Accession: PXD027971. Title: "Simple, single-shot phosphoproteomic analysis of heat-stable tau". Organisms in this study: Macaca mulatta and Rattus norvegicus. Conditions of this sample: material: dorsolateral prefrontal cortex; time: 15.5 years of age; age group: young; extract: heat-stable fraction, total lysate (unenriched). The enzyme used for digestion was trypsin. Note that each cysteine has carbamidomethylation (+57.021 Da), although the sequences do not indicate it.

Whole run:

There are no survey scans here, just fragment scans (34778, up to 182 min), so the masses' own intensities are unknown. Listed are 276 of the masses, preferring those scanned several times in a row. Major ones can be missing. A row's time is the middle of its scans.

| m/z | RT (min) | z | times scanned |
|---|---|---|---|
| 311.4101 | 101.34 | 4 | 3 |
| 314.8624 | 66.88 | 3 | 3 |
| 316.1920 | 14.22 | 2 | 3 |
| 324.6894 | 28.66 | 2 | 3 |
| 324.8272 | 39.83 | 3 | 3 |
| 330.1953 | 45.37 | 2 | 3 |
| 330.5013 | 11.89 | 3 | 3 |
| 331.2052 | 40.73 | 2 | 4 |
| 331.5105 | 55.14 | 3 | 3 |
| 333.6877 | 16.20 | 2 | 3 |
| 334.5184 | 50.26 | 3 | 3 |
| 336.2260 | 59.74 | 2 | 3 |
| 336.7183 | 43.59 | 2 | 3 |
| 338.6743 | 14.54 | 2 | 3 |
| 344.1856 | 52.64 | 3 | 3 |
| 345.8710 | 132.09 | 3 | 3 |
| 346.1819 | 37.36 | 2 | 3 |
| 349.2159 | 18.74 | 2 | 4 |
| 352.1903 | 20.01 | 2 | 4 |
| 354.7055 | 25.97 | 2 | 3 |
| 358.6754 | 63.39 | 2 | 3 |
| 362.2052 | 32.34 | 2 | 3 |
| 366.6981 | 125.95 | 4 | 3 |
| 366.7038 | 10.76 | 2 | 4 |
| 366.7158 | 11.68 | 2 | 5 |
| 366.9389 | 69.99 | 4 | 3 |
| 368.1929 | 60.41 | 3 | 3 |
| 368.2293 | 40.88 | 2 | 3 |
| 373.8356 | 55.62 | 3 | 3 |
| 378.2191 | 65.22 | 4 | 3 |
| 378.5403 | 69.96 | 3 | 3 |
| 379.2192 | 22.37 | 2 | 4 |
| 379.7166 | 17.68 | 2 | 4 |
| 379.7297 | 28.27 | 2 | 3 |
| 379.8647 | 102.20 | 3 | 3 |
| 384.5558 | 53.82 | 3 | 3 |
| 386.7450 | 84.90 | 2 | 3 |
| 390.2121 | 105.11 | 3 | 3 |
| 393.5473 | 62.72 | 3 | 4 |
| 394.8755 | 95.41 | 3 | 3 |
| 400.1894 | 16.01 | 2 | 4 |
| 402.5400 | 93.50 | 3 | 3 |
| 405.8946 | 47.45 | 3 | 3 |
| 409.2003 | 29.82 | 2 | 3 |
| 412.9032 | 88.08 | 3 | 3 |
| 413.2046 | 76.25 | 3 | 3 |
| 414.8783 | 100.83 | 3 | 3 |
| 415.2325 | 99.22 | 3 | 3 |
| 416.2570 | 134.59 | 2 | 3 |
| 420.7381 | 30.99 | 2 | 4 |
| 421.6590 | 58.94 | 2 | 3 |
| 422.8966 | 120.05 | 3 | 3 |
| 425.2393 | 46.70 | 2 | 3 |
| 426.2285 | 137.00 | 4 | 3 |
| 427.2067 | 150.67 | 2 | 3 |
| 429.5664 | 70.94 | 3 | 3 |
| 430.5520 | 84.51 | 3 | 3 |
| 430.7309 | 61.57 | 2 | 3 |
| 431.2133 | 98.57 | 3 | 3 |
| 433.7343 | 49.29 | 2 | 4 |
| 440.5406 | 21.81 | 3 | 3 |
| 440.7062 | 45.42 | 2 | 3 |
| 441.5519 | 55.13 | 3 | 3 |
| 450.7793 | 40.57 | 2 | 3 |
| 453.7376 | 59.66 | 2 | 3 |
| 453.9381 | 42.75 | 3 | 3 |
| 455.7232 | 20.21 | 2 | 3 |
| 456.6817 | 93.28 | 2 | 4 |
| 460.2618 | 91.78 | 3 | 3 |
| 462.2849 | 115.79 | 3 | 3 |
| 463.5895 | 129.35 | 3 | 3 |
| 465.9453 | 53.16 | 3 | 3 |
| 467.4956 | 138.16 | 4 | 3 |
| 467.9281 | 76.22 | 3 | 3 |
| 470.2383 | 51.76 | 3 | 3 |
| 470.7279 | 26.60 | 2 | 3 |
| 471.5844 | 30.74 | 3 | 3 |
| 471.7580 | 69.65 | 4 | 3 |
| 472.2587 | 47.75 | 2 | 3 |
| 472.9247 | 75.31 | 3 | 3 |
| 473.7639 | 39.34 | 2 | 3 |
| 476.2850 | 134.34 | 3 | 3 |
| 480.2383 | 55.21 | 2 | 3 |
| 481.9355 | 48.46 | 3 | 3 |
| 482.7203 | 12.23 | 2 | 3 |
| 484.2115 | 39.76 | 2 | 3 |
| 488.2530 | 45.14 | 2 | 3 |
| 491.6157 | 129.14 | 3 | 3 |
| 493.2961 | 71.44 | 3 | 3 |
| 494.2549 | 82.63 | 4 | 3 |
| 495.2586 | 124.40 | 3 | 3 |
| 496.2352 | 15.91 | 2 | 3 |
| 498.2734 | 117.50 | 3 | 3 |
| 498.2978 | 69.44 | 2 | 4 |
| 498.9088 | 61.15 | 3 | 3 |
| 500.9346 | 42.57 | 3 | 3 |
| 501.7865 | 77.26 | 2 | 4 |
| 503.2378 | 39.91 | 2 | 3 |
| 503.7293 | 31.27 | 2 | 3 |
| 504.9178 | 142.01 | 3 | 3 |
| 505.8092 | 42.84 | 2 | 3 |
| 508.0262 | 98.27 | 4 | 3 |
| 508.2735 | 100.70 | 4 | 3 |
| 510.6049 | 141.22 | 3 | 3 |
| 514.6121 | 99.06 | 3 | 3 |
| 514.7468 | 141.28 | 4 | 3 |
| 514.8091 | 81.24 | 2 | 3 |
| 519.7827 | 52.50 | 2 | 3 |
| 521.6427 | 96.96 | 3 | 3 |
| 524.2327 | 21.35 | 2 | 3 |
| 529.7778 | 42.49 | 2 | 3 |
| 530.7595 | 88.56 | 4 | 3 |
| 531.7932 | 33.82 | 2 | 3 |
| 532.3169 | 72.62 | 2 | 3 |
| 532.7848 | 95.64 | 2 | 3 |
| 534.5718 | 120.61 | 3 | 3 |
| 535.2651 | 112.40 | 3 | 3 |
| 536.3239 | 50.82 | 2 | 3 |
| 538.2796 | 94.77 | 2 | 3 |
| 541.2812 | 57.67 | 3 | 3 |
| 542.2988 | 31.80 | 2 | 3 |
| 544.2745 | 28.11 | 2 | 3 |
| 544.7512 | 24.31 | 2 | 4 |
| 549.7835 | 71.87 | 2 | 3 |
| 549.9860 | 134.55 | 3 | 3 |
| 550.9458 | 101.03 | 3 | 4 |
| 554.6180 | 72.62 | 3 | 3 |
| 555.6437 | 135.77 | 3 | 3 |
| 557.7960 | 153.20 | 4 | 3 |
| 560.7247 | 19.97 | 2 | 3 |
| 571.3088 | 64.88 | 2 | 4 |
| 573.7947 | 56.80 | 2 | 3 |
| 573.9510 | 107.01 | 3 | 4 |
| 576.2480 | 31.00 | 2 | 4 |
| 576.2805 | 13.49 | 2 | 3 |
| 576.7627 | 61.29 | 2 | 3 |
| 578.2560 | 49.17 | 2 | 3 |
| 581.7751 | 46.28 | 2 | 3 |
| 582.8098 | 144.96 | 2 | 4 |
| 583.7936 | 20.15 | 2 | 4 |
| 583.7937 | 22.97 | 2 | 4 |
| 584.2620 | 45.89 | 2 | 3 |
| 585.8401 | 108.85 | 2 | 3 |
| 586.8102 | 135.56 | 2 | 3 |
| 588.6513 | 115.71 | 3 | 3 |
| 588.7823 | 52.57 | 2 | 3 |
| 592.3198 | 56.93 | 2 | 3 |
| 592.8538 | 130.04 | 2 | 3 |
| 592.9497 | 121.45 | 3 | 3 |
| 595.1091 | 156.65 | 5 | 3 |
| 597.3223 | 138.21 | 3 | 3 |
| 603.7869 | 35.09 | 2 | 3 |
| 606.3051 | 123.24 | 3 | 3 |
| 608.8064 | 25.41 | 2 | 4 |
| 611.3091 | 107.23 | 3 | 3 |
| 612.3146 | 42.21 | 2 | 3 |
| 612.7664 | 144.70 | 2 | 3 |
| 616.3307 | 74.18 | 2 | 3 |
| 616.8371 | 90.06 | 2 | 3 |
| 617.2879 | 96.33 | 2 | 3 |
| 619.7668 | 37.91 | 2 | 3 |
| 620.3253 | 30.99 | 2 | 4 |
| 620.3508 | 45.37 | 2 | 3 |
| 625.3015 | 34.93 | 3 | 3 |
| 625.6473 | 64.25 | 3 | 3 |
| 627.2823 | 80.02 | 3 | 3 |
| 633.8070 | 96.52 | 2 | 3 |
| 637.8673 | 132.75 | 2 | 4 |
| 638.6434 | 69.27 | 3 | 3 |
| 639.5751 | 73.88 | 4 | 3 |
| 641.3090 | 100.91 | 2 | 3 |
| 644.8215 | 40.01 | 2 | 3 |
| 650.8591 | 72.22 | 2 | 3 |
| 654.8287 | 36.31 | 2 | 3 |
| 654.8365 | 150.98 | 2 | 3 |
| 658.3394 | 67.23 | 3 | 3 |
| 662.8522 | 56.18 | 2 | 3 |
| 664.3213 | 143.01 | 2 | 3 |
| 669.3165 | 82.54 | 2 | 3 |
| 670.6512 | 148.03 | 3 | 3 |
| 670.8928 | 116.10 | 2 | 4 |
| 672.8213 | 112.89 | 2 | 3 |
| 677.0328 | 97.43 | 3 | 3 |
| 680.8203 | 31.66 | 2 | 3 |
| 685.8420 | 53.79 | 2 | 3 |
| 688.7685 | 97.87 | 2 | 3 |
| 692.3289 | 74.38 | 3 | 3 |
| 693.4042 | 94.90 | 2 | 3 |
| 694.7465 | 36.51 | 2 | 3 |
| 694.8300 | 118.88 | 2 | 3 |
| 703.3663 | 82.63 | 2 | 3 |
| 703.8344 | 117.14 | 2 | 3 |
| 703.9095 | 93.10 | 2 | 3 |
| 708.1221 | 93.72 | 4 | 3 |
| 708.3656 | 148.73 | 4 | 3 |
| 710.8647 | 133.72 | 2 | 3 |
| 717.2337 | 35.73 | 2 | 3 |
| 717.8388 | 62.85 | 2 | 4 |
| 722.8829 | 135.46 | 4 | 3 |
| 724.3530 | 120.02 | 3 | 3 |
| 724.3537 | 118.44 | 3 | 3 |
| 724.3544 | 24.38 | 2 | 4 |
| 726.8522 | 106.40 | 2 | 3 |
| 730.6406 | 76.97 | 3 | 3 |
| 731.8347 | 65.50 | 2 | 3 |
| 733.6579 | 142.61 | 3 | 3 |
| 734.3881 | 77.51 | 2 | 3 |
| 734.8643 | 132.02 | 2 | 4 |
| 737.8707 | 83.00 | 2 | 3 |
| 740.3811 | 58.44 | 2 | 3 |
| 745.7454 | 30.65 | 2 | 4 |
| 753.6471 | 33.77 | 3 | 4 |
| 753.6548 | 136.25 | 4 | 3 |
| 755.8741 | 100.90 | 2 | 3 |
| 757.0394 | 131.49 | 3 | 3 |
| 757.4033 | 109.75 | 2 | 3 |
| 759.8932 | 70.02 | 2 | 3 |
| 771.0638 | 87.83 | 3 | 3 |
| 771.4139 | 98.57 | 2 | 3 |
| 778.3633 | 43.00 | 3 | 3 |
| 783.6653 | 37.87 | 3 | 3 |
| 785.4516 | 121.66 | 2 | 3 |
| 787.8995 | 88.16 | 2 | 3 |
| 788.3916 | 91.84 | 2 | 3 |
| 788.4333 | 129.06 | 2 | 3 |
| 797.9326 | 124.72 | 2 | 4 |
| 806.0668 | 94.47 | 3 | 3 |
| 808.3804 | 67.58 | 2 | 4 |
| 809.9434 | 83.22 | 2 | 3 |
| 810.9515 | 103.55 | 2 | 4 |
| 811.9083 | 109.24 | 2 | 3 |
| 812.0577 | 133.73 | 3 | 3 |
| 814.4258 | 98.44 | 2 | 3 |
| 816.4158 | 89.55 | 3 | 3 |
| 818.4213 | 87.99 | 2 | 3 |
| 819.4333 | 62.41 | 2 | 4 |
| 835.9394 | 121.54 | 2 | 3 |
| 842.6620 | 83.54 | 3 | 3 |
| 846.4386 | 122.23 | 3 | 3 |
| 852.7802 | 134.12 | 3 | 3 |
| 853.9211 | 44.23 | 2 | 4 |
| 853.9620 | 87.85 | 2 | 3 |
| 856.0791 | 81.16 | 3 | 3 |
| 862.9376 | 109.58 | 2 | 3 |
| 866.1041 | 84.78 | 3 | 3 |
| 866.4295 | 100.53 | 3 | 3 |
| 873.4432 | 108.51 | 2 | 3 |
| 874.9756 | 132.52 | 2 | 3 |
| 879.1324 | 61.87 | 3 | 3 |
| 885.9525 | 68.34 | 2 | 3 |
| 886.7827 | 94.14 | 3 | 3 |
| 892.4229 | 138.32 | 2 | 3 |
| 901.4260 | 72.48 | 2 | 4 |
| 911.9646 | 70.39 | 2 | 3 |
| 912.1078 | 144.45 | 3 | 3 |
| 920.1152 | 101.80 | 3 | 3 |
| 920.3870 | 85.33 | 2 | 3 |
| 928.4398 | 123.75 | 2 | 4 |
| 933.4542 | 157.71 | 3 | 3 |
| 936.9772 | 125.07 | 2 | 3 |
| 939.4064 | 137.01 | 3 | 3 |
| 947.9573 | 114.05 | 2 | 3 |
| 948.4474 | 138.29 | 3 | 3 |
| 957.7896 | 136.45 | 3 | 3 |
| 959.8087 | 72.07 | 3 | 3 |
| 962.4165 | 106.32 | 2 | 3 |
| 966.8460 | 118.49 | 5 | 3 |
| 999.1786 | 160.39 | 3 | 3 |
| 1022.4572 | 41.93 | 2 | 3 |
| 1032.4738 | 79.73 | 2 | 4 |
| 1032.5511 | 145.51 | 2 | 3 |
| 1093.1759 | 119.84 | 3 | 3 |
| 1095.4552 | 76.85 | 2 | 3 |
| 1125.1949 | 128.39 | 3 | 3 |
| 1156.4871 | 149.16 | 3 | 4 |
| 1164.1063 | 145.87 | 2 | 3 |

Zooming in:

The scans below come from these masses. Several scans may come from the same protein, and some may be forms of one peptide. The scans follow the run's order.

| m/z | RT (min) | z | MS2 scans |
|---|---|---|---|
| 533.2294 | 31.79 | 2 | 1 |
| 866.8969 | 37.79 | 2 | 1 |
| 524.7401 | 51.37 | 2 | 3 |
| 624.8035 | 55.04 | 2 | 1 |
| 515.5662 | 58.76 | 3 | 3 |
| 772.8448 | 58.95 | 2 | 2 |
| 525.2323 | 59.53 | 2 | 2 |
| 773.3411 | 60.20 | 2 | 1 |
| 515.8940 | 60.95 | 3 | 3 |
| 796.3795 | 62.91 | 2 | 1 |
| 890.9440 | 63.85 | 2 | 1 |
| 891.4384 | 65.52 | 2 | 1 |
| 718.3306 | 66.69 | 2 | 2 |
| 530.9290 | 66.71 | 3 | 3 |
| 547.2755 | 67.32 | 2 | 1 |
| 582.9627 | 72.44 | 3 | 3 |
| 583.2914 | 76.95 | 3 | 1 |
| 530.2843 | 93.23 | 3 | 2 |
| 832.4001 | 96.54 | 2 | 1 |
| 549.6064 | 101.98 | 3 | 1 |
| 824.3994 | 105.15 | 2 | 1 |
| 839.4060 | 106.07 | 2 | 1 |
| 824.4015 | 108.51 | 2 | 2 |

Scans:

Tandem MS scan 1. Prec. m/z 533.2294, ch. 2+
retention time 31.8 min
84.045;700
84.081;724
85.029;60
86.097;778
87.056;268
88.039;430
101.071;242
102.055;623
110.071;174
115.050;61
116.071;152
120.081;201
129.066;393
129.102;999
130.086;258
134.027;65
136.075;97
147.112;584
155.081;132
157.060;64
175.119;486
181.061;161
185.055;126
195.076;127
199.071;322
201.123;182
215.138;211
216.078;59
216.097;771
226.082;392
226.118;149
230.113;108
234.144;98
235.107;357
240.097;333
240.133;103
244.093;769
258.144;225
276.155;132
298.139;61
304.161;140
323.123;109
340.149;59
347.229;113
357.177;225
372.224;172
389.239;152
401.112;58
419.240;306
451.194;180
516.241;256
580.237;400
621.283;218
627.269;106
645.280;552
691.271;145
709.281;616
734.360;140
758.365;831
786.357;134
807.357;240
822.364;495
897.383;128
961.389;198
Fragment annotation: 175.119 [y1], 304.161 [y2], 451.194 [y3], 580.237 [y4], 709.281 [y5], 822.364 [y6], 244.093 [b2], 357.177 [b3], 516.241 [y4-CH4SO], 645.280 [y5-CH4SO], 691.271 [y5-H2O], 758.365 [y6-CH4SO], 226.082 [b2-H2O], 340.149 [b3-NH3], 87.056 [a1], 216.097 [a2], 84.045 [E-H2O immonium], 86.097 [L/I immonium], 102.055 [E immonium]
Peptide matches:
  NELEEM(ox)Q(deam)R | secure, 99%

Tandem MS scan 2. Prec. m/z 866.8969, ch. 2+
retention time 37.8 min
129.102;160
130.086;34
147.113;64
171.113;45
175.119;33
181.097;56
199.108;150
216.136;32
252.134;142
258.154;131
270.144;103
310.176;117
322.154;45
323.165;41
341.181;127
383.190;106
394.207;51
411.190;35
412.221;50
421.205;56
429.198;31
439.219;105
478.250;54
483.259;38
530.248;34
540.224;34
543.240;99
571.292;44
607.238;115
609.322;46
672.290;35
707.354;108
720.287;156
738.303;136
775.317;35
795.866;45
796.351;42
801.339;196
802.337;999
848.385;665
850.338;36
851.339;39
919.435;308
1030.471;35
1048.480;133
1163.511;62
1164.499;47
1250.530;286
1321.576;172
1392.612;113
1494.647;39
Fragment annotation: 147.113 [y1], 478.250 [y4], 707.354 [y7], 919.435 [y9], 1048.480 [y10], 1163.511 [y11], 1250.530 [y12], 1321.576 [y13], 1392.612 [y14], 795.866 [y16^2], 341.181 [b4], 412.221 [b5], 483.259 [b6], 129.102 [y1-H2O], 130.086 [y1-NH3], 1030.471 [y10-H2O], 394.207 [b5-H2O], 796.351 [b9-H2O], 252.134 [internal APT-H2O], 270.144 [internal APT], 543.240 [internal PTAASD]
Peptide matches:
  AAPTAASDQ(deam)PDSAATTEK | secure, 99%

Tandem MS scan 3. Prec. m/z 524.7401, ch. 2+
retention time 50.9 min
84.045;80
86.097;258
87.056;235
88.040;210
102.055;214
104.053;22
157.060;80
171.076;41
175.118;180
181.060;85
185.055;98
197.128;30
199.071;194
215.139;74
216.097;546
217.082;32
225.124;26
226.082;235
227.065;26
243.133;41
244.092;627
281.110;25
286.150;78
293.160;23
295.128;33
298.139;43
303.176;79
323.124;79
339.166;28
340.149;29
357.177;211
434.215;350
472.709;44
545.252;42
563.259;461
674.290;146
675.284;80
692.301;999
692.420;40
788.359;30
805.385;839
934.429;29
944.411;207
Relative to scan 1, this peptide measures about 16.98 Da lighter. Recurring here: scan 1's b2, b3 and y1. Shifted by that mass: that scan's y3 to 434.215, y4 to 563.259, y5 to 692.301, y6 to 805.385.
Fragment annotation: 175.118 [y1], 303.176 [y2], 434.215 [y3], 563.259 [y4], 692.301 [y5], 805.385 [y6], 934.429 [y7], 244.092 [b2], 357.177 [b3], 286.150 [y2-NH3], 545.252 [y4-H2O], 674.290 [y5-H2O], 788.359 [y6-NH3], 226.082 [b2-H2O], 227.065 [b2-NH3], 339.166 [b3-H2O], 340.149 [b3-NH3], 87.056 [a1], 216.097 [a2], 215.139 [internal EL-CO], 225.124 [internal EL-H2O], 243.133 [internal EL], 84.045 [E-H2O immonium], 86.097 [L/I immonium], 102.055 [E immonium], 104.053 [M immonium]
Peptide matches:
  NELEEMQR | secure, 99%

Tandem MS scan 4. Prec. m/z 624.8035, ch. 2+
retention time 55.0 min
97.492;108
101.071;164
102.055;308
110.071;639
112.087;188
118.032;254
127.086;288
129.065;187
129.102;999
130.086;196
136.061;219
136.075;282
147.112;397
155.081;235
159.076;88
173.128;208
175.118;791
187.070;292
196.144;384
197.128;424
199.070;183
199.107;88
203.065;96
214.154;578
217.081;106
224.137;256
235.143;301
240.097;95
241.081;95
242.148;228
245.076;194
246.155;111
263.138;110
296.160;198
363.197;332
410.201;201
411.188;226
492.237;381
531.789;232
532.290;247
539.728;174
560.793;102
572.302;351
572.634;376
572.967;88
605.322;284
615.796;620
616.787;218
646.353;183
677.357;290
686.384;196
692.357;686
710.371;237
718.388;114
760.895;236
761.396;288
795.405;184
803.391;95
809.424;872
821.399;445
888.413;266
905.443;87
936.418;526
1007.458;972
Fragment annotation: 175.118 [y1], 363.197 [y3], 492.237 [y4], 605.322 [y5], 692.357 [y6], 821.399 [y7], 936.418 [y8], 1007.458 [y9], 242.148 [b2], 803.391 [y7-H2O], 224.137 [b2-H2O], 296.160 [b3-NH3], 410.201 [b4-H2O], 411.188 [b4-NH3], 101.071 [a1], 214.154 [a2], 615.796 [prec-H2O^2], 102.055 [E immonium], 112.087 [R-NH3 immonium]
Peptide matches:
  QLADESLESTR | secure, 99%

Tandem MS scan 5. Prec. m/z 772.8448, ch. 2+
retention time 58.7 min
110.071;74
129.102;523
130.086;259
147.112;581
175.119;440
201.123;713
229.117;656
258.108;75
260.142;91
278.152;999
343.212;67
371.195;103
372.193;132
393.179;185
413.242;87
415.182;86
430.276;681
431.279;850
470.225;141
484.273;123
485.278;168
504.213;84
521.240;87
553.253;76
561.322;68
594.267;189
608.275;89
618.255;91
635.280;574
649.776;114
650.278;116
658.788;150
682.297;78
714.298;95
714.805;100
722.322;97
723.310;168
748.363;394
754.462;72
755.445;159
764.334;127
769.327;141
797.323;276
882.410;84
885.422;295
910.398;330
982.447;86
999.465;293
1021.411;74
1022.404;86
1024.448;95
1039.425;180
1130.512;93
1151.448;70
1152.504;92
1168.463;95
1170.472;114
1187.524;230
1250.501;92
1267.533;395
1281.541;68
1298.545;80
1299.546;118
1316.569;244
Fragment annotation: 147.112 [y1], 278.152 [y2], 393.179 [y3], 521.240 [y4], 635.280 [y5], 748.363 [y6], 885.422 [y7], 999.465 [y8], 1130.512 [y9], 1187.524 [y10], 594.267 [y10^2], 1316.569 [y11], 658.788 [y11^2], 723.310 [y12^2], 229.117 [b2], 415.182 [b4], 797.323 [b7], 910.398 [b8], 1024.448 [b9], 1152.504 [b10], 1267.533 [b11], 129.102 [y1-H2O], 130.086 [y1-NH3], 260.142 [y2-H2O], 504.213 [y4-NH3], 618.255 [y5-NH3], 982.447 [y8-NH3], 1299.546 [y11-NH3], 649.776 [y11-H2O^2], 650.278 [y11-NH3^2], 714.298 [y12-H2O^2], 1250.501 [b11-NH3], 201.123 [a2], 769.327 [a7], 882.410 [a8], 764.334 [prec-NH3^2], 110.071 [H immonium], 714.805 [y12-H2O^2 M+1]
Peptide matches:
  VEEGMNHINQDMK | secure, 99%

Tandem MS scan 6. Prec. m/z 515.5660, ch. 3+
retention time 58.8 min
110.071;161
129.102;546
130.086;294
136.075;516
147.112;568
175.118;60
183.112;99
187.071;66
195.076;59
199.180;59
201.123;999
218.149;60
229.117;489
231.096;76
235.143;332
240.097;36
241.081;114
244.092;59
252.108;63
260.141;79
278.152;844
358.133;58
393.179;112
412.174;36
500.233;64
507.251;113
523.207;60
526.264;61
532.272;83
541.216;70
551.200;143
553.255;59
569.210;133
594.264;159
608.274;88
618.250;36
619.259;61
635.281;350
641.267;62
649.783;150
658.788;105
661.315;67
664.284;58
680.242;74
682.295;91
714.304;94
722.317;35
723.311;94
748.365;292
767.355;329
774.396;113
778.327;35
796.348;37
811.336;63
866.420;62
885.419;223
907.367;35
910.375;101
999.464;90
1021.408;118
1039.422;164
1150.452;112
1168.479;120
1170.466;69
The same neutral mass as scan 5, at another charge and at about the same time. Recurring here: scan 5's y3, y5, y6, y7, y8, y10^2, y11^2 and y12^2.
Fragment annotation: 147.112 [y1], 278.152 [y2], 393.179 [y3], 635.281 [y5], 748.365 [y6], 885.419 [y7], 999.464 [y8], 500.233 [y8^2], 594.264 [y10^2], 658.788 [y11^2], 723.311 [y12^2], 229.117 [b2], 129.102 [y1-H2O], 130.086 [y1-NH3], 260.141 [y2-H2O], 618.250 [y5-NH3], 649.783 [y11-H2O^2], 714.304 [y12-H2O^2], 201.123 [a2], 187.071 [internal EG], 244.092 [internal QD], 252.108 [internal NH], 358.133 [internal NQD], 110.071 [H immonium]
Peptide matches:
  VEEGMNHINQDMK | secure, 99%

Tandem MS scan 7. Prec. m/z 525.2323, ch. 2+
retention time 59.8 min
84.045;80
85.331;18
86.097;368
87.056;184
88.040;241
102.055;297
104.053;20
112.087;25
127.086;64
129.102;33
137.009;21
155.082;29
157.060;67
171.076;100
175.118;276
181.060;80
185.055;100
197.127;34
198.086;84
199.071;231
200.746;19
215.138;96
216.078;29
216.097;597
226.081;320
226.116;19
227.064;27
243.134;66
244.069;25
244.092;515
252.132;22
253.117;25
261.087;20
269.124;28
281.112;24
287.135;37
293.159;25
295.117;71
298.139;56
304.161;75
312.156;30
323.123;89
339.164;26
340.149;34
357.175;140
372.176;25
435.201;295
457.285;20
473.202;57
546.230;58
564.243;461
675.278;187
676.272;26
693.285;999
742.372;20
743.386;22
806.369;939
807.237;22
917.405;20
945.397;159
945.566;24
Compared with scan 3, the neutral mass is about 0.98 Da heavier. Recurring here: scan 3's b2, b3 and y1. Moved by the same mass: scan 3's y2 to 304.161, y3 to 435.201, y4 to 564.243, y5 to 693.285, y6 to 806.369.
Fragment annotation: 175.118 [y1], 304.161 [y2], 435.201 [y3], 564.243 [y4], 693.285 [y5], 806.369 [y6], 244.092 [b2], 357.175 [b3], 287.135 [y2-NH3], 546.230 [y4-H2O], 675.278 [y5-H2O], 917.405 [y7-H2O], 226.081 [b2-H2O], 227.064 [b2-NH3], 339.164 [b3-H2O], 340.149 [b3-NH3], 87.056 [a1], 216.097 [a2], 215.138 [internal EL-CO], 243.134 [internal EL], 261.087 [internal EM], 372.176 [internal ELE], 84.045 [E-H2O immonium], 86.097 [L/I immonium], 102.055 [E immonium], 104.053 [M immonium], 112.087 [R-NH3 immonium]
Peptide matches:
  NELEEMQ(deam)R | secure, 99%

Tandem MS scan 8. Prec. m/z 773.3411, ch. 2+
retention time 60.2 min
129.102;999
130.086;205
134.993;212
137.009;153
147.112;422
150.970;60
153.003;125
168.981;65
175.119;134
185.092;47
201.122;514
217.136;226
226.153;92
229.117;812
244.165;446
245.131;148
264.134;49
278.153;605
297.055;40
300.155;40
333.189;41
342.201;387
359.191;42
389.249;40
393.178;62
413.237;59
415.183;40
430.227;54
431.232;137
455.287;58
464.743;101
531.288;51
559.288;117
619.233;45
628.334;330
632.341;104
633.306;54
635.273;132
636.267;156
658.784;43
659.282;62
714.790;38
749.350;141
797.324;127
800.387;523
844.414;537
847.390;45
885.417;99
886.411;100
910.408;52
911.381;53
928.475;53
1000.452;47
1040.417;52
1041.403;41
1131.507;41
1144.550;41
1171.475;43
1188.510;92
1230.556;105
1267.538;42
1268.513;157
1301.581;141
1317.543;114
Against scan 6, this peptide measures about 0.99 Da heavier. The peaks in common include that scan's b2, y1, y2 and y3. Moved by the same mass, divided by the ion's charge: scan 6's y5 to 636.267, y6 to 749.350, y7 to 886.411, y8 to 1000.452, y11^2 to 659.282.
Fragment annotation: 147.112 [y1], 278.153 [y2], 393.178 [y3], 636.267 [y5], 749.350 [y6], 886.411 [y7], 1000.452 [y8], 1131.507 [y9], 1188.510 [y10], 1317.543 [y11], 659.282 [y11^2], 229.117 [b2], 415.183 [b4], 797.324 [b7], 910.408 [b8], 1268.513 [b11], 129.102 [y1-H2O], 130.086 [y1-NH3], 619.233 [y5-NH3], 1171.475 [y10-NH3], 714.790 [y12-H2O^2], 201.122 [a2]
Peptide matches:
  VEEGMNHINQ(deam)DMK | probable, 85%
  VEEGMNHIN(deam)QDMK | outside chance, 10%

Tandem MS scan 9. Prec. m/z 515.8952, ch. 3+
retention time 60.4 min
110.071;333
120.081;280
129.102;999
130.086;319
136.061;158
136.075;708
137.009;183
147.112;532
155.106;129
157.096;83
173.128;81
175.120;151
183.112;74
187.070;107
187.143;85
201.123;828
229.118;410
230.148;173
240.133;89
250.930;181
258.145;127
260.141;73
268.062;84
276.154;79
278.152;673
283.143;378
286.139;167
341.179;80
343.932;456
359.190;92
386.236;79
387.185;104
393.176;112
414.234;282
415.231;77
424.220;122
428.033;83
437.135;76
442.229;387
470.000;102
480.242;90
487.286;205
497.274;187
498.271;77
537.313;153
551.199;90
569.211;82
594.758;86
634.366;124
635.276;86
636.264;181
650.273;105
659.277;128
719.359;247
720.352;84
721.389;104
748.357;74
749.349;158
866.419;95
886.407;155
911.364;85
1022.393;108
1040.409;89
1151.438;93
Same neutral mass as scan 8, in a different charge state and at about the same time. Recurring here: that scan's b2, y1, y2, y3, y5, y6, y7 and y11^2.
Fragment annotation: 147.112 [y1], 278.152 [y2], 393.176 [y3], 636.264 [y5], 749.349 [y6], 886.407 [y7], 594.758 [y10^2], 659.277 [y11^2], 229.118 [b2], 129.102 [y1-H2O], 130.086 [y1-NH3], 260.141 [y2-H2O], 650.273 [y11-H2O^2], 201.123 [a2], 110.071 [H immonium]
Peptide matches:
  VEEGMNHINQ(deam)DMK | uncertain, 60%
  VEEGMNHIN(deam)QDMK | uncertain, 40%

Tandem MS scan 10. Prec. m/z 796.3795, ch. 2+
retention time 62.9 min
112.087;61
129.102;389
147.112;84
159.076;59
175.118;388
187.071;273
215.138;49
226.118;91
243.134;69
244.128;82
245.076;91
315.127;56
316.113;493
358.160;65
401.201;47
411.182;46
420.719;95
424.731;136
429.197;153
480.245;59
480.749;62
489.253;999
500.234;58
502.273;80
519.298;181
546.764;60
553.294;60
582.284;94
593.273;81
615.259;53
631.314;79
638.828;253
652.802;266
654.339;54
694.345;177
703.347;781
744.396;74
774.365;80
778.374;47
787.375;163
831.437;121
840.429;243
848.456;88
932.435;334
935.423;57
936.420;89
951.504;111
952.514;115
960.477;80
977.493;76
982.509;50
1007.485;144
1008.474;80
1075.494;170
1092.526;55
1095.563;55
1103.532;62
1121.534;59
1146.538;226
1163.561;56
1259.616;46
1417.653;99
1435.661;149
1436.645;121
Fragment annotation: 175.118 [y1], 519.298 [y4], 848.456 [y7], 424.731 [y7^2], 977.493 [y8], 489.253 [y8^2], 1092.526 [y9], 546.764 [y9^2], 1163.561 [y10], 582.284 [y10^2], 638.828 [y11^2], 703.347 [y12^2], 187.071 [b2], 316.113 [b3], 429.197 [b4], 500.234 [b5], 615.259 [b6], 502.273 [y4-NH3], 631.314 [y5-NH3], 744.396 [y6-NH3], 831.437 [y7-NH3], 960.477 [y8-NH3], 480.245 [y8-H2O^2], 1075.494 [y9-NH3], 1146.538 [y10-NH3], 1259.616 [y11-NH3], 694.345 [y12-H2O^2], 411.182 [b4-H2O], 159.076 [a2], 401.201 [a4], 787.375 [prec-H2O^2], 215.138 [internal Q(deam)L-CO], 243.134 [internal Q(deam)L], 245.076 [internal DQ(deam)], 358.160 [internal DQ(deam)L], 112.087 [R-NH3 immonium], 480.749 [y8-H2O^2 M+1]
Peptide matches:
  ADQ(deam)LADESLESTRR | secure, 99%

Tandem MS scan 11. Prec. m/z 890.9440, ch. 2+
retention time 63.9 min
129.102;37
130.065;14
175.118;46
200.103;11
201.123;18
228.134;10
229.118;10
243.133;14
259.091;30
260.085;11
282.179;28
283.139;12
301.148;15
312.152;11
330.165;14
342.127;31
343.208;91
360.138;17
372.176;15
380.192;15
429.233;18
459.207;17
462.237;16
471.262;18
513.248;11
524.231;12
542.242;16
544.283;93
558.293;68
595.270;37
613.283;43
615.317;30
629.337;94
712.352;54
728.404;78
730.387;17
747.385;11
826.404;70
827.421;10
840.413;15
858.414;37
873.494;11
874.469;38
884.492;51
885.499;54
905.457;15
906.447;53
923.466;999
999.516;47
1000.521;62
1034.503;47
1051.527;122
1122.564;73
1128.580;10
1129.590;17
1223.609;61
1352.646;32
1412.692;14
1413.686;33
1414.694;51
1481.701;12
Fragment annotation: 175.118 [y1], 544.283 [y5], 615.317 [y6], 826.404 [y8], 923.466 [y9], 462.237 [y9^2], 1051.527 [y10], 1122.564 [y11], 1223.609 [y12], 1352.646 [y13], 1481.701 [y14], 429.233 [b4], 858.414 [b8], 905.457 [y9-H2O], 906.447 [y9-NH3], 282.179 [b3-H2O], 712.352 [b7-H2O], 840.413 [b8-H2O], 1034.503 [b10-H2O], 200.103 [internal AQ], 201.123 [internal SL], 243.133 [internal LE], 259.091 [internal EE], 283.139 [internal PNA], 301.148 [internal TAQ], 312.152 [internal SLE-H2O], 330.165 [internal SLE], 342.127 [internal EET-H2O], 360.138 [internal EET], 372.176 [internal LEE], 380.192 [internal PPNA], 459.207 [internal SLEE]
Peptide matches:
  VSLEETAQPPNAPQGSR | secure, 99%

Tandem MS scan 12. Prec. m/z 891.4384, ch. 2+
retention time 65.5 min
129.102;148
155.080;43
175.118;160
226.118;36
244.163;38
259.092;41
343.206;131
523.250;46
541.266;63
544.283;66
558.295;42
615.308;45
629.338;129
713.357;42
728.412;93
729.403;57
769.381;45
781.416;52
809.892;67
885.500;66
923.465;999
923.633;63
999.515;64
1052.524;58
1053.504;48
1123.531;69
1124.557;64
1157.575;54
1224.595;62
Compared with scan 11, this peptide measures about 0.99 Da heavier. Recurring here: that scan's y1, y5 and y9. Moved by the same mass: scan 11's y10 to 1052.524, y11 to 1123.531, y12 to 1224.595.
Fragment annotation: 175.118 [y1], 544.283 [y5], 923.465 [y9], 1052.524 [y10], 1123.531 [y11], 1224.595 [y12], 1053.504 [b10], 226.118 [internal PQ], 259.092 [internal EE]
Peptide matches:
  VSLEETAQ(deam)PPNAPQGSR | probable, 90%

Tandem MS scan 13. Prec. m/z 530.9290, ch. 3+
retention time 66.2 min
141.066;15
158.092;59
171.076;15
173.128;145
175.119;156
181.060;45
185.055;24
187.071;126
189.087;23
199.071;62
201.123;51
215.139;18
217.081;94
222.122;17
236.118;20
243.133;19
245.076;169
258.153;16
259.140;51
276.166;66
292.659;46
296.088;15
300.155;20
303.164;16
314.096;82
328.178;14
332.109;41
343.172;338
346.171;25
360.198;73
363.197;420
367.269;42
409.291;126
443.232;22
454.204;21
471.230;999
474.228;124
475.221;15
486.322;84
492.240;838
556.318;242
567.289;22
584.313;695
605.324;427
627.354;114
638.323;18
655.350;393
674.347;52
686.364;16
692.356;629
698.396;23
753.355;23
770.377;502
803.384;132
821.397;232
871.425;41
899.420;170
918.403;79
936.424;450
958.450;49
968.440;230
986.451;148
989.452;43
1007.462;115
Against scan 4, the neutral mass is about 342.17 Da heavier. Recurring here: that scan's y1, y3, y4, y5, y6, y7, y8 and y9. Shifted by that mass: that scan's b2 to 584.313 (b5 here).
Fragment annotation: 175.119 [y1], 276.166 [y2], 363.197 [y3], 492.240 [y4], 605.324 [y5], 303.164 [y5^2], 692.356 [y6], 821.397 [y7], 936.424 [y8], 1007.462 [y9], 343.172 [b3], 471.230 [b4], 236.118 [b4^2], 584.313 [b5], 292.659 [b5^2], 655.350 [b6], 328.178 [b6^2], 770.377 [b7], 899.420 [b8], 986.451 [b9], 158.092 [y1-NH3], 258.153 [y2-H2O], 259.140 [y2-NH3], 346.171 [y3-NH3], 474.228 [y4-H2O], 674.347 [y6-H2O], 803.384 [y7-H2O], 989.452 [y9-H2O], 454.204 [b4-NH3], 567.289 [b5-NH3], 638.323 [b6-NH3], 753.355 [b7-NH3], 968.440 [b9-H2O], 443.232 [a4], 556.318 [a5], 627.354 [a6], 871.425 [a8], 958.450 [a9], 171.076 [internal ST-H2O], 173.128 [internal SL-CO], 187.071 [internal AD], 189.087 [internal ST], 199.071 [internal ES-H2O], 201.123 [internal SL], 215.139 [internal LE-CO], 217.081 [internal ES], 243.133 [internal LE], 245.076 [internal DE], 300.155 [internal LAD], 314.096 [internal DES-H2O], 332.109 [internal DES]
Peptide matches:
  RADQLADESLESTR | secure, 99%

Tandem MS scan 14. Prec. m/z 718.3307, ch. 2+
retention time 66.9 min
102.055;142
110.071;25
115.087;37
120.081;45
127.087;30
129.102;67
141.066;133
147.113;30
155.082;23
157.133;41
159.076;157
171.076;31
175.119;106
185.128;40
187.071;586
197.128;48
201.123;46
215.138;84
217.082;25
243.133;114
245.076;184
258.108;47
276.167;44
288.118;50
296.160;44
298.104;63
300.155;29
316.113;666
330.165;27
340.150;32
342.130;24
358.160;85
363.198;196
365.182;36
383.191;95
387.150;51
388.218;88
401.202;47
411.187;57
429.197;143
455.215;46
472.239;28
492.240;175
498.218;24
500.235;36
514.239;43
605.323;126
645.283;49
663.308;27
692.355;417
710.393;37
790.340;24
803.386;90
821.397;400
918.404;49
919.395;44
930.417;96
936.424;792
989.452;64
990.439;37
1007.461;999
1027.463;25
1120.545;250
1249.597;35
Compared with scan 10, this peptide measures about 156.10 Da lighter. Recurring here: scan 10's b2, b3, b4, b5 and y1. Moved by the same mass: that scan's y4 to 363.198 (y3 here), y7 to 692.355 (y6 here), y8 to 821.397 (y7 here), y9 to 936.424 (y8 here), y10 to 1007.461 (y9 here).
Fragment annotation: 175.119 [y1], 276.167 [y2], 363.198 [y3], 492.240 [y4], 605.323 [y5], 692.355 [y6], 821.397 [y7], 936.424 [y8], 1007.461 [y9], 1120.545 [y10], 1249.597 [y11], 187.071 [b2], 316.113 [b3], 429.197 [b4], 500.235 [b5], 803.386 [y7-H2O], 919.395 [y8-NH3], 989.452 [y9-H2O], 990.439 [y9-NH3], 298.104 [b3-H2O], 411.187 [b4-H2O], 159.076 [a2], 288.118 [a3], 401.202 [a4], 472.239 [a5], 157.133 [internal LA-CO], 185.128 [internal LA], 201.123 [internal SL], 215.138 [internal Q(deam)L-CO], 217.082 [internal ES], 243.133 [internal Q(deam)L], 245.076 [internal DQ(deam)], 300.155 [internal LAD], 330.165 [internal ESL], 358.160 [internal DQ(deam)L], 102.055 [E immonium]
Peptide matches:
  ADQ(deam)LADESLESTR | secure, 99%

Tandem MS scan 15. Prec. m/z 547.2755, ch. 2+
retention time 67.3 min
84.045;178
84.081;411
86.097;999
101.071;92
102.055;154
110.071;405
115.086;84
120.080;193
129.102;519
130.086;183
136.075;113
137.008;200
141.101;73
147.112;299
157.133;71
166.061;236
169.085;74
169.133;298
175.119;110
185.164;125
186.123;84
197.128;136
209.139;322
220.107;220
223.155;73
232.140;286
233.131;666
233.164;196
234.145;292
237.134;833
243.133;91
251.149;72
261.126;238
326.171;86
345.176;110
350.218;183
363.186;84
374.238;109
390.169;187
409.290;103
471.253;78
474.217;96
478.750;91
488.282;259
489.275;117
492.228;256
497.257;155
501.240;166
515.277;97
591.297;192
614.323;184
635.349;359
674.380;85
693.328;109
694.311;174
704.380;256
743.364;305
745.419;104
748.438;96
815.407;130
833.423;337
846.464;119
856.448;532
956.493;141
Fragment annotation: 147.112 [y1], 234.145 [y2], 363.186 [y3], 492.228 [y4], 591.297 [y5], 704.380 [y6], 833.423 [y7], 261.126 [b2], 390.169 [b3], 129.102 [y1-H2O], 130.086 [y1-NH3], 345.176 [y3-H2O], 474.217 [y4-H2O], 815.407 [y7-H2O], 197.128 [b2-CH4SO], 326.171 [b3-CH4SO], 233.131 [a2], 515.277 [prec-CH4SO^2], 84.045 [E-H2O immonium], 84.081 [K-NH3 immonium], 86.097 [L/I immonium], 102.055 [E immonium]
Peptide matches:
  M(ox)LQ(deam)LVEESK | secure, 99%

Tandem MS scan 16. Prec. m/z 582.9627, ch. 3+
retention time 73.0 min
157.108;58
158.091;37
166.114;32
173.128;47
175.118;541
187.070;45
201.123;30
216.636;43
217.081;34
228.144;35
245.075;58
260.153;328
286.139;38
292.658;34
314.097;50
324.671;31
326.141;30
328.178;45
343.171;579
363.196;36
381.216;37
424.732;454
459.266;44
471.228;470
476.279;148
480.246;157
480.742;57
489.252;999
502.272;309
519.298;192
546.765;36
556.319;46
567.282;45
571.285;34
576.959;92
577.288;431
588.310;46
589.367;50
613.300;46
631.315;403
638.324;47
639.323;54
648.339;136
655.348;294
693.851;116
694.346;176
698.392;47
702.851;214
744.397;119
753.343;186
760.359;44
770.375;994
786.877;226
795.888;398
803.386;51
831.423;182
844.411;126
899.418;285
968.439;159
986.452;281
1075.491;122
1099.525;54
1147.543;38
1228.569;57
Compared with scan 13, this peptide measures about 156.10 Da heavier. Recurring here: scan 13's b4, b5^2, b6, b6^2, b7, b8, b9 and y1. Shifted by that mass, divided by the ion's charge: scan 13's y3 to 519.298 (y4 here), y4 to 648.339 (y5 here), y5^2 to 381.216 (y6^2 here).
Fragment annotation: 175.118 [y1], 166.114 [y2^2], 216.636 [y3^2], 519.298 [y4], 260.153 [y4^2], 648.339 [y5], 324.671 [y5^2], 381.216 [y6^2], 424.732 [y7^2], 489.252 [y8^2], 546.765 [y9^2], 702.851 [y12^2], 760.359 [y13^2], 795.888 [y14^2], 228.144 [b2], 343.171 [b3], 471.228 [b4], 292.658 [b5^2], 655.348 [b6], 328.178 [b6^2], 770.375 [b7], 899.418 [b8], 986.452 [b9], 1099.525 [b10], 1228.569 [b11], 786.877 [b14^2], 157.108 [y1-H2O], 158.091 [y1-NH3], 502.272 [y4-NH3], 631.315 [y5-NH3], 744.397 [y6-NH3], 831.423 [y7-NH3], 480.246 [y8-H2O^2], 480.742 [y8-NH3^2], 1075.491 [y9-NH3], 693.851 [y12-H2O^2], 694.346 [y12-NH3^2], 326.141 [b3-NH3], 567.282 [b5-NH3], 638.324 [b6-NH3], 753.343 [b7-NH3], 968.439 [b9-H2O], 576.959 [prec-H2O^3], 577.288 [prec-NH3^3], 173.128 [internal SL-CO], 187.070 [internal AD], 201.123 [internal SL], 217.081 [internal ES], 245.075 [internal DE]
Peptide matches:
  RADQLADESLESTRR | secure, 99%

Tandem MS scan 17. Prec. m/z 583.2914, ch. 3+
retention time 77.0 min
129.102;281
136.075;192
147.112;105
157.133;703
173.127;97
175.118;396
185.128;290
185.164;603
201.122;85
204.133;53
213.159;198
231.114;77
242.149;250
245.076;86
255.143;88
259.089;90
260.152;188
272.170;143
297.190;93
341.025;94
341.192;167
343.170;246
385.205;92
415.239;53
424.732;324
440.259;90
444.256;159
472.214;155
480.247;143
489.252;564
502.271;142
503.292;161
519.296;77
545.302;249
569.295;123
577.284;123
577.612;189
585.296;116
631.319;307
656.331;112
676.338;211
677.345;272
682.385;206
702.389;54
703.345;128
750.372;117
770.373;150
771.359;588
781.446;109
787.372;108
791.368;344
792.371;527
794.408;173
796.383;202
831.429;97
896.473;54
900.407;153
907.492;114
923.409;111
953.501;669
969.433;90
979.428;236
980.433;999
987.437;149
Against scan 16, the neutral mass is about 0.99 Da heavier. Recurring here: that scan's b3, y1, y4, y4^2, y7^2 and y8^2. Moved by the same mass: that scan's b4 to 472.214, b6 to 656.331, b7 to 771.359, b8 to 900.407, b9 to 987.437.
Fragment annotation: 175.118 [y1], 519.296 [y4], 260.152 [y4^2], 424.732 [y7^2], 489.252 [y8^2], 703.345 [y12^2], 796.383 [y14^2], 343.170 [b3], 472.214 [b4], 585.296 [b5], 656.331 [b6], 771.359 [b7], 900.407 [b8], 987.437 [b9], 787.372 [b14^2], 415.239 [y3-NH3], 502.271 [y4-NH3], 631.319 [y5-NH3], 831.429 [y7-NH3], 480.247 [y8-H2O^2], 969.433 [b9-H2O], 577.284 [prec-H2O^3], 577.612 [prec-NH3^3]
Peptide matches:
  RADQ(deam)LADESLESTRR | secure, 99%

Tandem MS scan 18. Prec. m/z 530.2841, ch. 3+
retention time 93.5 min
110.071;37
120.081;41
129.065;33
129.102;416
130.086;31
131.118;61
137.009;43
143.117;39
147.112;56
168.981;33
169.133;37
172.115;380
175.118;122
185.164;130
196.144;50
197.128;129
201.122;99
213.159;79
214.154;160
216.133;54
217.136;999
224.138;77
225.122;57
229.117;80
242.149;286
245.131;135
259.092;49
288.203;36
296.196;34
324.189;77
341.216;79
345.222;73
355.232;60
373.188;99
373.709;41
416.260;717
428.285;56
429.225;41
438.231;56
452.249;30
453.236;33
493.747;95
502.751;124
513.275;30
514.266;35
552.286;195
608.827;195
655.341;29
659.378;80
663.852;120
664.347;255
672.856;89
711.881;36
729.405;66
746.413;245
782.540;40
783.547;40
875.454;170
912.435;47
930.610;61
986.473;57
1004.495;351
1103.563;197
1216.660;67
Fragment annotation: 175.118 [y1], 288.203 [y2], 345.222 [y3], 416.260 [y4], 659.378 [y6], 746.413 [y7], 373.709 [y7^2], 875.454 [y8], 438.231 [y8^2], 1004.495 [y9], 502.751 [y9^2], 1103.563 [y10], 552.286 [y10^2], 608.827 [y11^2], 672.856 [y12^2], 729.405 [y13^2], 245.131 [b2], 373.188 [b3], 513.275 [y5-H2O], 429.225 [y8-H2O^2], 493.747 [y9-H2O^2], 663.852 [y12-H2O^2], 664.347 [y12-NH3^2], 217.136 [a2], 129.065 [internal AG], 185.164 [internal LV-CO], 201.122 [internal VE-CO], 213.159 [internal LV], 214.154 [internal LQ-CO], 216.133 [internal SK], 229.117 [internal VE], 242.149 [internal LQ], 259.092 [internal EE], 341.216 [internal QLV], 355.232 [internal LQL]
Peptide matches:
  MLQLVEESKDAGIR | secure, 99%

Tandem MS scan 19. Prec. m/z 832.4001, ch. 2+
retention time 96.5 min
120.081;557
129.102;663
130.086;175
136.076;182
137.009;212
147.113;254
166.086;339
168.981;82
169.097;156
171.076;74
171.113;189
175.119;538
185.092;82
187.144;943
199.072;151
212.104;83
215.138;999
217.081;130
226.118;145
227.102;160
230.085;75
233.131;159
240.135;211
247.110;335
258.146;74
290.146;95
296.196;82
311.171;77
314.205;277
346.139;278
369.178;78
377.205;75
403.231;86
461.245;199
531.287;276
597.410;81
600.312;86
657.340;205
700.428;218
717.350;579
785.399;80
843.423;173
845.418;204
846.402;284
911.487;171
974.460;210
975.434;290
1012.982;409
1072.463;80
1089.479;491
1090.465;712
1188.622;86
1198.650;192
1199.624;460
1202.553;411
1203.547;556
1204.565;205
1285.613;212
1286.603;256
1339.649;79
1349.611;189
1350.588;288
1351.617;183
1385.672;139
Fragment annotation: 175.119 [y1], 290.146 [y2], 403.231 [y3], 531.287 [y4], 717.350 [y6], 846.402 [y7], 975.434 [y8], 1090.465 [y9], 1203.547 [y10], 1350.588 [y11], 215.138 [b2], 314.205 [b3], 461.245 [b4], 1072.463 [y9-H2O], 296.196 [b3-H2O], 187.144 [a2]
Peptide matches:
  TLVM(ox)LDEQ(deam)GEQLDR | favoured, 65%
  TLVM(ox)LDEQGEQLDR as its M+1 isotope | outside chance, 30%

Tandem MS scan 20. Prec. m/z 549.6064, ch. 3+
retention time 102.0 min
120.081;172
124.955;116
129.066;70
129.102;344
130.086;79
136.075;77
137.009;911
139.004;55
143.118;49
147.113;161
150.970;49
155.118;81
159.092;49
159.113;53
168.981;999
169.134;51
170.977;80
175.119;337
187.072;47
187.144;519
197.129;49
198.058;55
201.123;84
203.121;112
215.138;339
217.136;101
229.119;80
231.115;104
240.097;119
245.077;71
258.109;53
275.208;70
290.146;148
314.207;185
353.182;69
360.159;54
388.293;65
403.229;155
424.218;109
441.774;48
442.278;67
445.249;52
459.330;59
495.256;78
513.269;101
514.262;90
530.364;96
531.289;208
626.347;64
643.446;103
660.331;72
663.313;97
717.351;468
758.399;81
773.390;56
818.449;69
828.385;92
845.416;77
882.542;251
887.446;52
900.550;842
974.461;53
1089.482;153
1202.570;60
Fragment annotation: 175.119 [y1], 290.146 [y2], 403.229 [y3], 531.289 [y4], 660.331 [y5], 717.351 [y6], 845.416 [y7], 974.461 [y8], 1089.482 [y9], 1202.570 [y10], 773.390 [y13^2], 215.138 [b2], 314.207 [b3], 445.249 [b4], 513.269 [y4-H2O], 514.262 [y4-NH3], 828.385 [y7-NH3], 197.129 [b2-H2O], 187.144 [a2], 360.159 [internal MLD]
Peptide matches:
  TLVMLDEQGEQLDR | secure, 99%

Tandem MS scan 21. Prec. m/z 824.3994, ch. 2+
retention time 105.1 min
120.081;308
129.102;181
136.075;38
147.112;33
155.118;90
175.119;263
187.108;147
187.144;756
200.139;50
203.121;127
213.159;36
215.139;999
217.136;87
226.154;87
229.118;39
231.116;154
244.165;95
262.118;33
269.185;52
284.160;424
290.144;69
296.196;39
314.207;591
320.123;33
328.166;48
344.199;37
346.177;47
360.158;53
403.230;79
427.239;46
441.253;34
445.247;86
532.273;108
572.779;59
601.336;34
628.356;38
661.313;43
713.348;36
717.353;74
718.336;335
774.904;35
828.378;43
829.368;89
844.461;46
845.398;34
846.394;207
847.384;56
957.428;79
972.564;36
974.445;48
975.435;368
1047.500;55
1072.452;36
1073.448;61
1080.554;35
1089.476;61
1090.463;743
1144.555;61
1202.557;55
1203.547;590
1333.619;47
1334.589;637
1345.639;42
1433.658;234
Against scan 20, the neutral mass is about 0.99 Da heavier. Shared peaks include that scan's b2, b3, b4, y1, y2 and y3. Moved by the same mass: scan 20's y4 to 532.273, y5 to 661.313, y6 to 718.336, y7 to 846.394, y8 to 975.435.
Fragment annotation: 175.119 [y1], 290.144 [y2], 403.230 [y3], 532.273 [y4], 661.313 [y5], 718.336 [y6], 846.394 [y7], 975.435 [y8], 1090.463 [y9], 1203.547 [y10], 1334.589 [y11], 1433.658 [y12], 215.139 [b2], 314.207 [b3], 445.247 [b4], 828.378 [y7-H2O], 829.368 [y7-NH3], 957.428 [y8-H2O], 1072.452 [y9-H2O], 296.196 [b3-H2O], 427.239 [b4-H2O], 187.144 [a2], 203.121 [internal VM-CO], 213.159 [internal LV], 229.118 [internal LD], 231.116 [internal VM], 344.199 [internal LVM], 360.158 [internal MLD]
Peptide matches:
  TLVMLDEQGEQ(deam)LDR | secure, 99%

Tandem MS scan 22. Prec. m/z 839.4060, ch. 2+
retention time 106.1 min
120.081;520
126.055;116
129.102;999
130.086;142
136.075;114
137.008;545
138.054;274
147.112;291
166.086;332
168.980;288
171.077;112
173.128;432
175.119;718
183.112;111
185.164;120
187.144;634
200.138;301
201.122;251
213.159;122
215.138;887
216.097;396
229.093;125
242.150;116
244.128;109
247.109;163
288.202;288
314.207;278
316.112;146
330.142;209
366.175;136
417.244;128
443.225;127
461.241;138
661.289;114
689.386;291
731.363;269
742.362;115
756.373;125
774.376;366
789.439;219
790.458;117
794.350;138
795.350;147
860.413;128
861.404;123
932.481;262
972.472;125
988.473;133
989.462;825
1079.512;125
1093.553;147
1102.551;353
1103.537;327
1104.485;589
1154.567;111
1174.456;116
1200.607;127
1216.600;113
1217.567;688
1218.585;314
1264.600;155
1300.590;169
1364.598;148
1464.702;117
Fragment annotation: 175.119 [y1], 417.244 [y3], 731.363 [y6], 860.413 [y7], 989.462 [y8], 1104.485 [y9], 1217.567 [y10], 1364.598 [y11], 215.138 [b2], 314.207 [b3], 461.241 [b4], 443.225 [b4-H2O], 187.144 [a2], 316.112 [internal EQ(deam)G]
Peptide matches:
  TLVM(ox)LDEQ(deam)GEQLER | probable, 95%

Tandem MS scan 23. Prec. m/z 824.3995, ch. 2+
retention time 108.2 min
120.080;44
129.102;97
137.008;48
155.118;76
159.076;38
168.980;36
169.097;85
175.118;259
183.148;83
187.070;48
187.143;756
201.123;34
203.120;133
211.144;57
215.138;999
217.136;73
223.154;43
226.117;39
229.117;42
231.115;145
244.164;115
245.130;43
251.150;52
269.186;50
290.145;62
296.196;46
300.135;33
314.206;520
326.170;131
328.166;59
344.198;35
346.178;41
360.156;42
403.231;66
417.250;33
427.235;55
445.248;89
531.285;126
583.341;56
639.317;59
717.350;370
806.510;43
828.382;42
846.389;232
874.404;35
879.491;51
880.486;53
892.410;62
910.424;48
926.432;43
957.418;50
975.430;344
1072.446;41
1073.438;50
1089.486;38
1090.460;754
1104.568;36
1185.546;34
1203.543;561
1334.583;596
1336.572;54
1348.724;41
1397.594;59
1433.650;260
Same precursor as scan 21, but 3 min later. A modification may sit on another residue here, which would move the fragments between the two sites. Shared peaks include scan 21's y2, y3, y7, y8, y9, y10, y11 and y12.
Fragment annotation: 175.118 [y1], 290.145 [y2], 403.231 [y3], 531.285 [y4], 717.350 [y6], 846.389 [y7], 975.430 [y8], 1090.460 [y9], 1203.543 [y10], 1334.583 [y11], 1433.650 [y12], 215.138 [b2], 314.206 [b3], 445.248 [b4], 828.382 [y7-H2O], 957.418 [y8-H2O], 1072.446 [y9-H2O], 1073.438 [y9-NH3], 296.196 [b3-H2O], 427.235 [b4-H2O], 187.143 [a2], 417.250 [a4], 159.076 [internal Q(deam)G-CO], 187.070 [internal Q(deam)G], 201.123 [internal LD-CO], 203.120 [internal VM-CO], 217.136 [internal ML-CO], 229.117 [internal LD], 231.115 [internal VM], 245.130 [internal ML], 344.198 [internal LVM], 360.156 [internal MLD]
Peptide matches:
  TLVMLDEQ(deam)GEQLDR | secure, 99%

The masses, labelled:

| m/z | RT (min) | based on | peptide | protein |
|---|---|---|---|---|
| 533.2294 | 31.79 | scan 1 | NELEEM(ox)Q(deam)R | SNAP25 |
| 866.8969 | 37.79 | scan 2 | AAPTAASDQ(deam)PDSAATTEK | PYM1 |
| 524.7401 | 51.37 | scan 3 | NELEEMQR | SNAP25 |
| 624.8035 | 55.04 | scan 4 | QLADESLESTR | SNAP25 |
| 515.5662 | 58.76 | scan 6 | VEEGMNHINQDMK | a variant or close relative of SNAP25 |
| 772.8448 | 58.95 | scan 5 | VEEGMNHINQDMK | a variant or close relative of SNAP25 |
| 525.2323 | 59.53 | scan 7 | NELEEMQ(deam)R | SNAP25 |
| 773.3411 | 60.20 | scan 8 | VEEGMNHINQ(deam)DMK (site uncertain) | a variant or close relative of SNAP25 |
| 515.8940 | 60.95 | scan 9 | VEEGMNHINQ(deam)DMK (site uncertain) | a variant or close relative of SNAP25 |
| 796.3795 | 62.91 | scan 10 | ADQ(deam)LADESLESTRR | SNAP25 |
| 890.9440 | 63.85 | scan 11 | VSLEETAQPPNAPQGSR | PYM1 |
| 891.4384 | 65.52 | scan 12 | VSLEETAQ(deam)PPNAPQGSR | PYM1 |
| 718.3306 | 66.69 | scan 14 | ADQ(deam)LADESLESTR | SNAP25 |
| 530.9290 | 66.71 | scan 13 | RADQLADESLESTR | SNAP25 |
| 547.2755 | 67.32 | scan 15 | M(ox)LQ(deam)LVEESK | SNAP25 |
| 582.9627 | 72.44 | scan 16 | RADQLADESLESTRR | SNAP25 |
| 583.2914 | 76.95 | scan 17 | RADQ(deam)LADESLESTRR | SNAP25 |
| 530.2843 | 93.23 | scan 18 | MLQLVEESKDAGIR | SNAP25 |
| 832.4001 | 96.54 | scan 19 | TLVM(ox)LDEQ(deam)GEQLDR (uncertain) | a variant or close relative of SNAP25 |
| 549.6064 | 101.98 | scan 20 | TLVMLDEQGEQLDR | a variant or close relative of SNAP25 |
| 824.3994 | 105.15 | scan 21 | TLVMLDEQGEQ(deam)LDR | a variant or close relative of SNAP25 |
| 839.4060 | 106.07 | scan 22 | TLVM(ox)LDEQ(deam)GEQLER | SNAP25 |
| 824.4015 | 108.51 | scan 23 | TLVMLDEQ(deam)GEQLDR | a variant or close relative of SNAP25 |

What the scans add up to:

- Scans 1, 3, 4, 5, 6, 7, 8, 9, 10, 13, 14, 15, 16, 17, 18, 19, 20, 21, 22 and 23: 11 peptides of Synaptosomal-associated protein 25 (SNAP25, P60877) or of its close relatives.
- Scans 2, 11 and 12: 2 peptides of PYM homolog 1, exon junction complex associated factor (PYM1, A0A5F8AI83). These scans cover residues 207-241 of its 295 residues.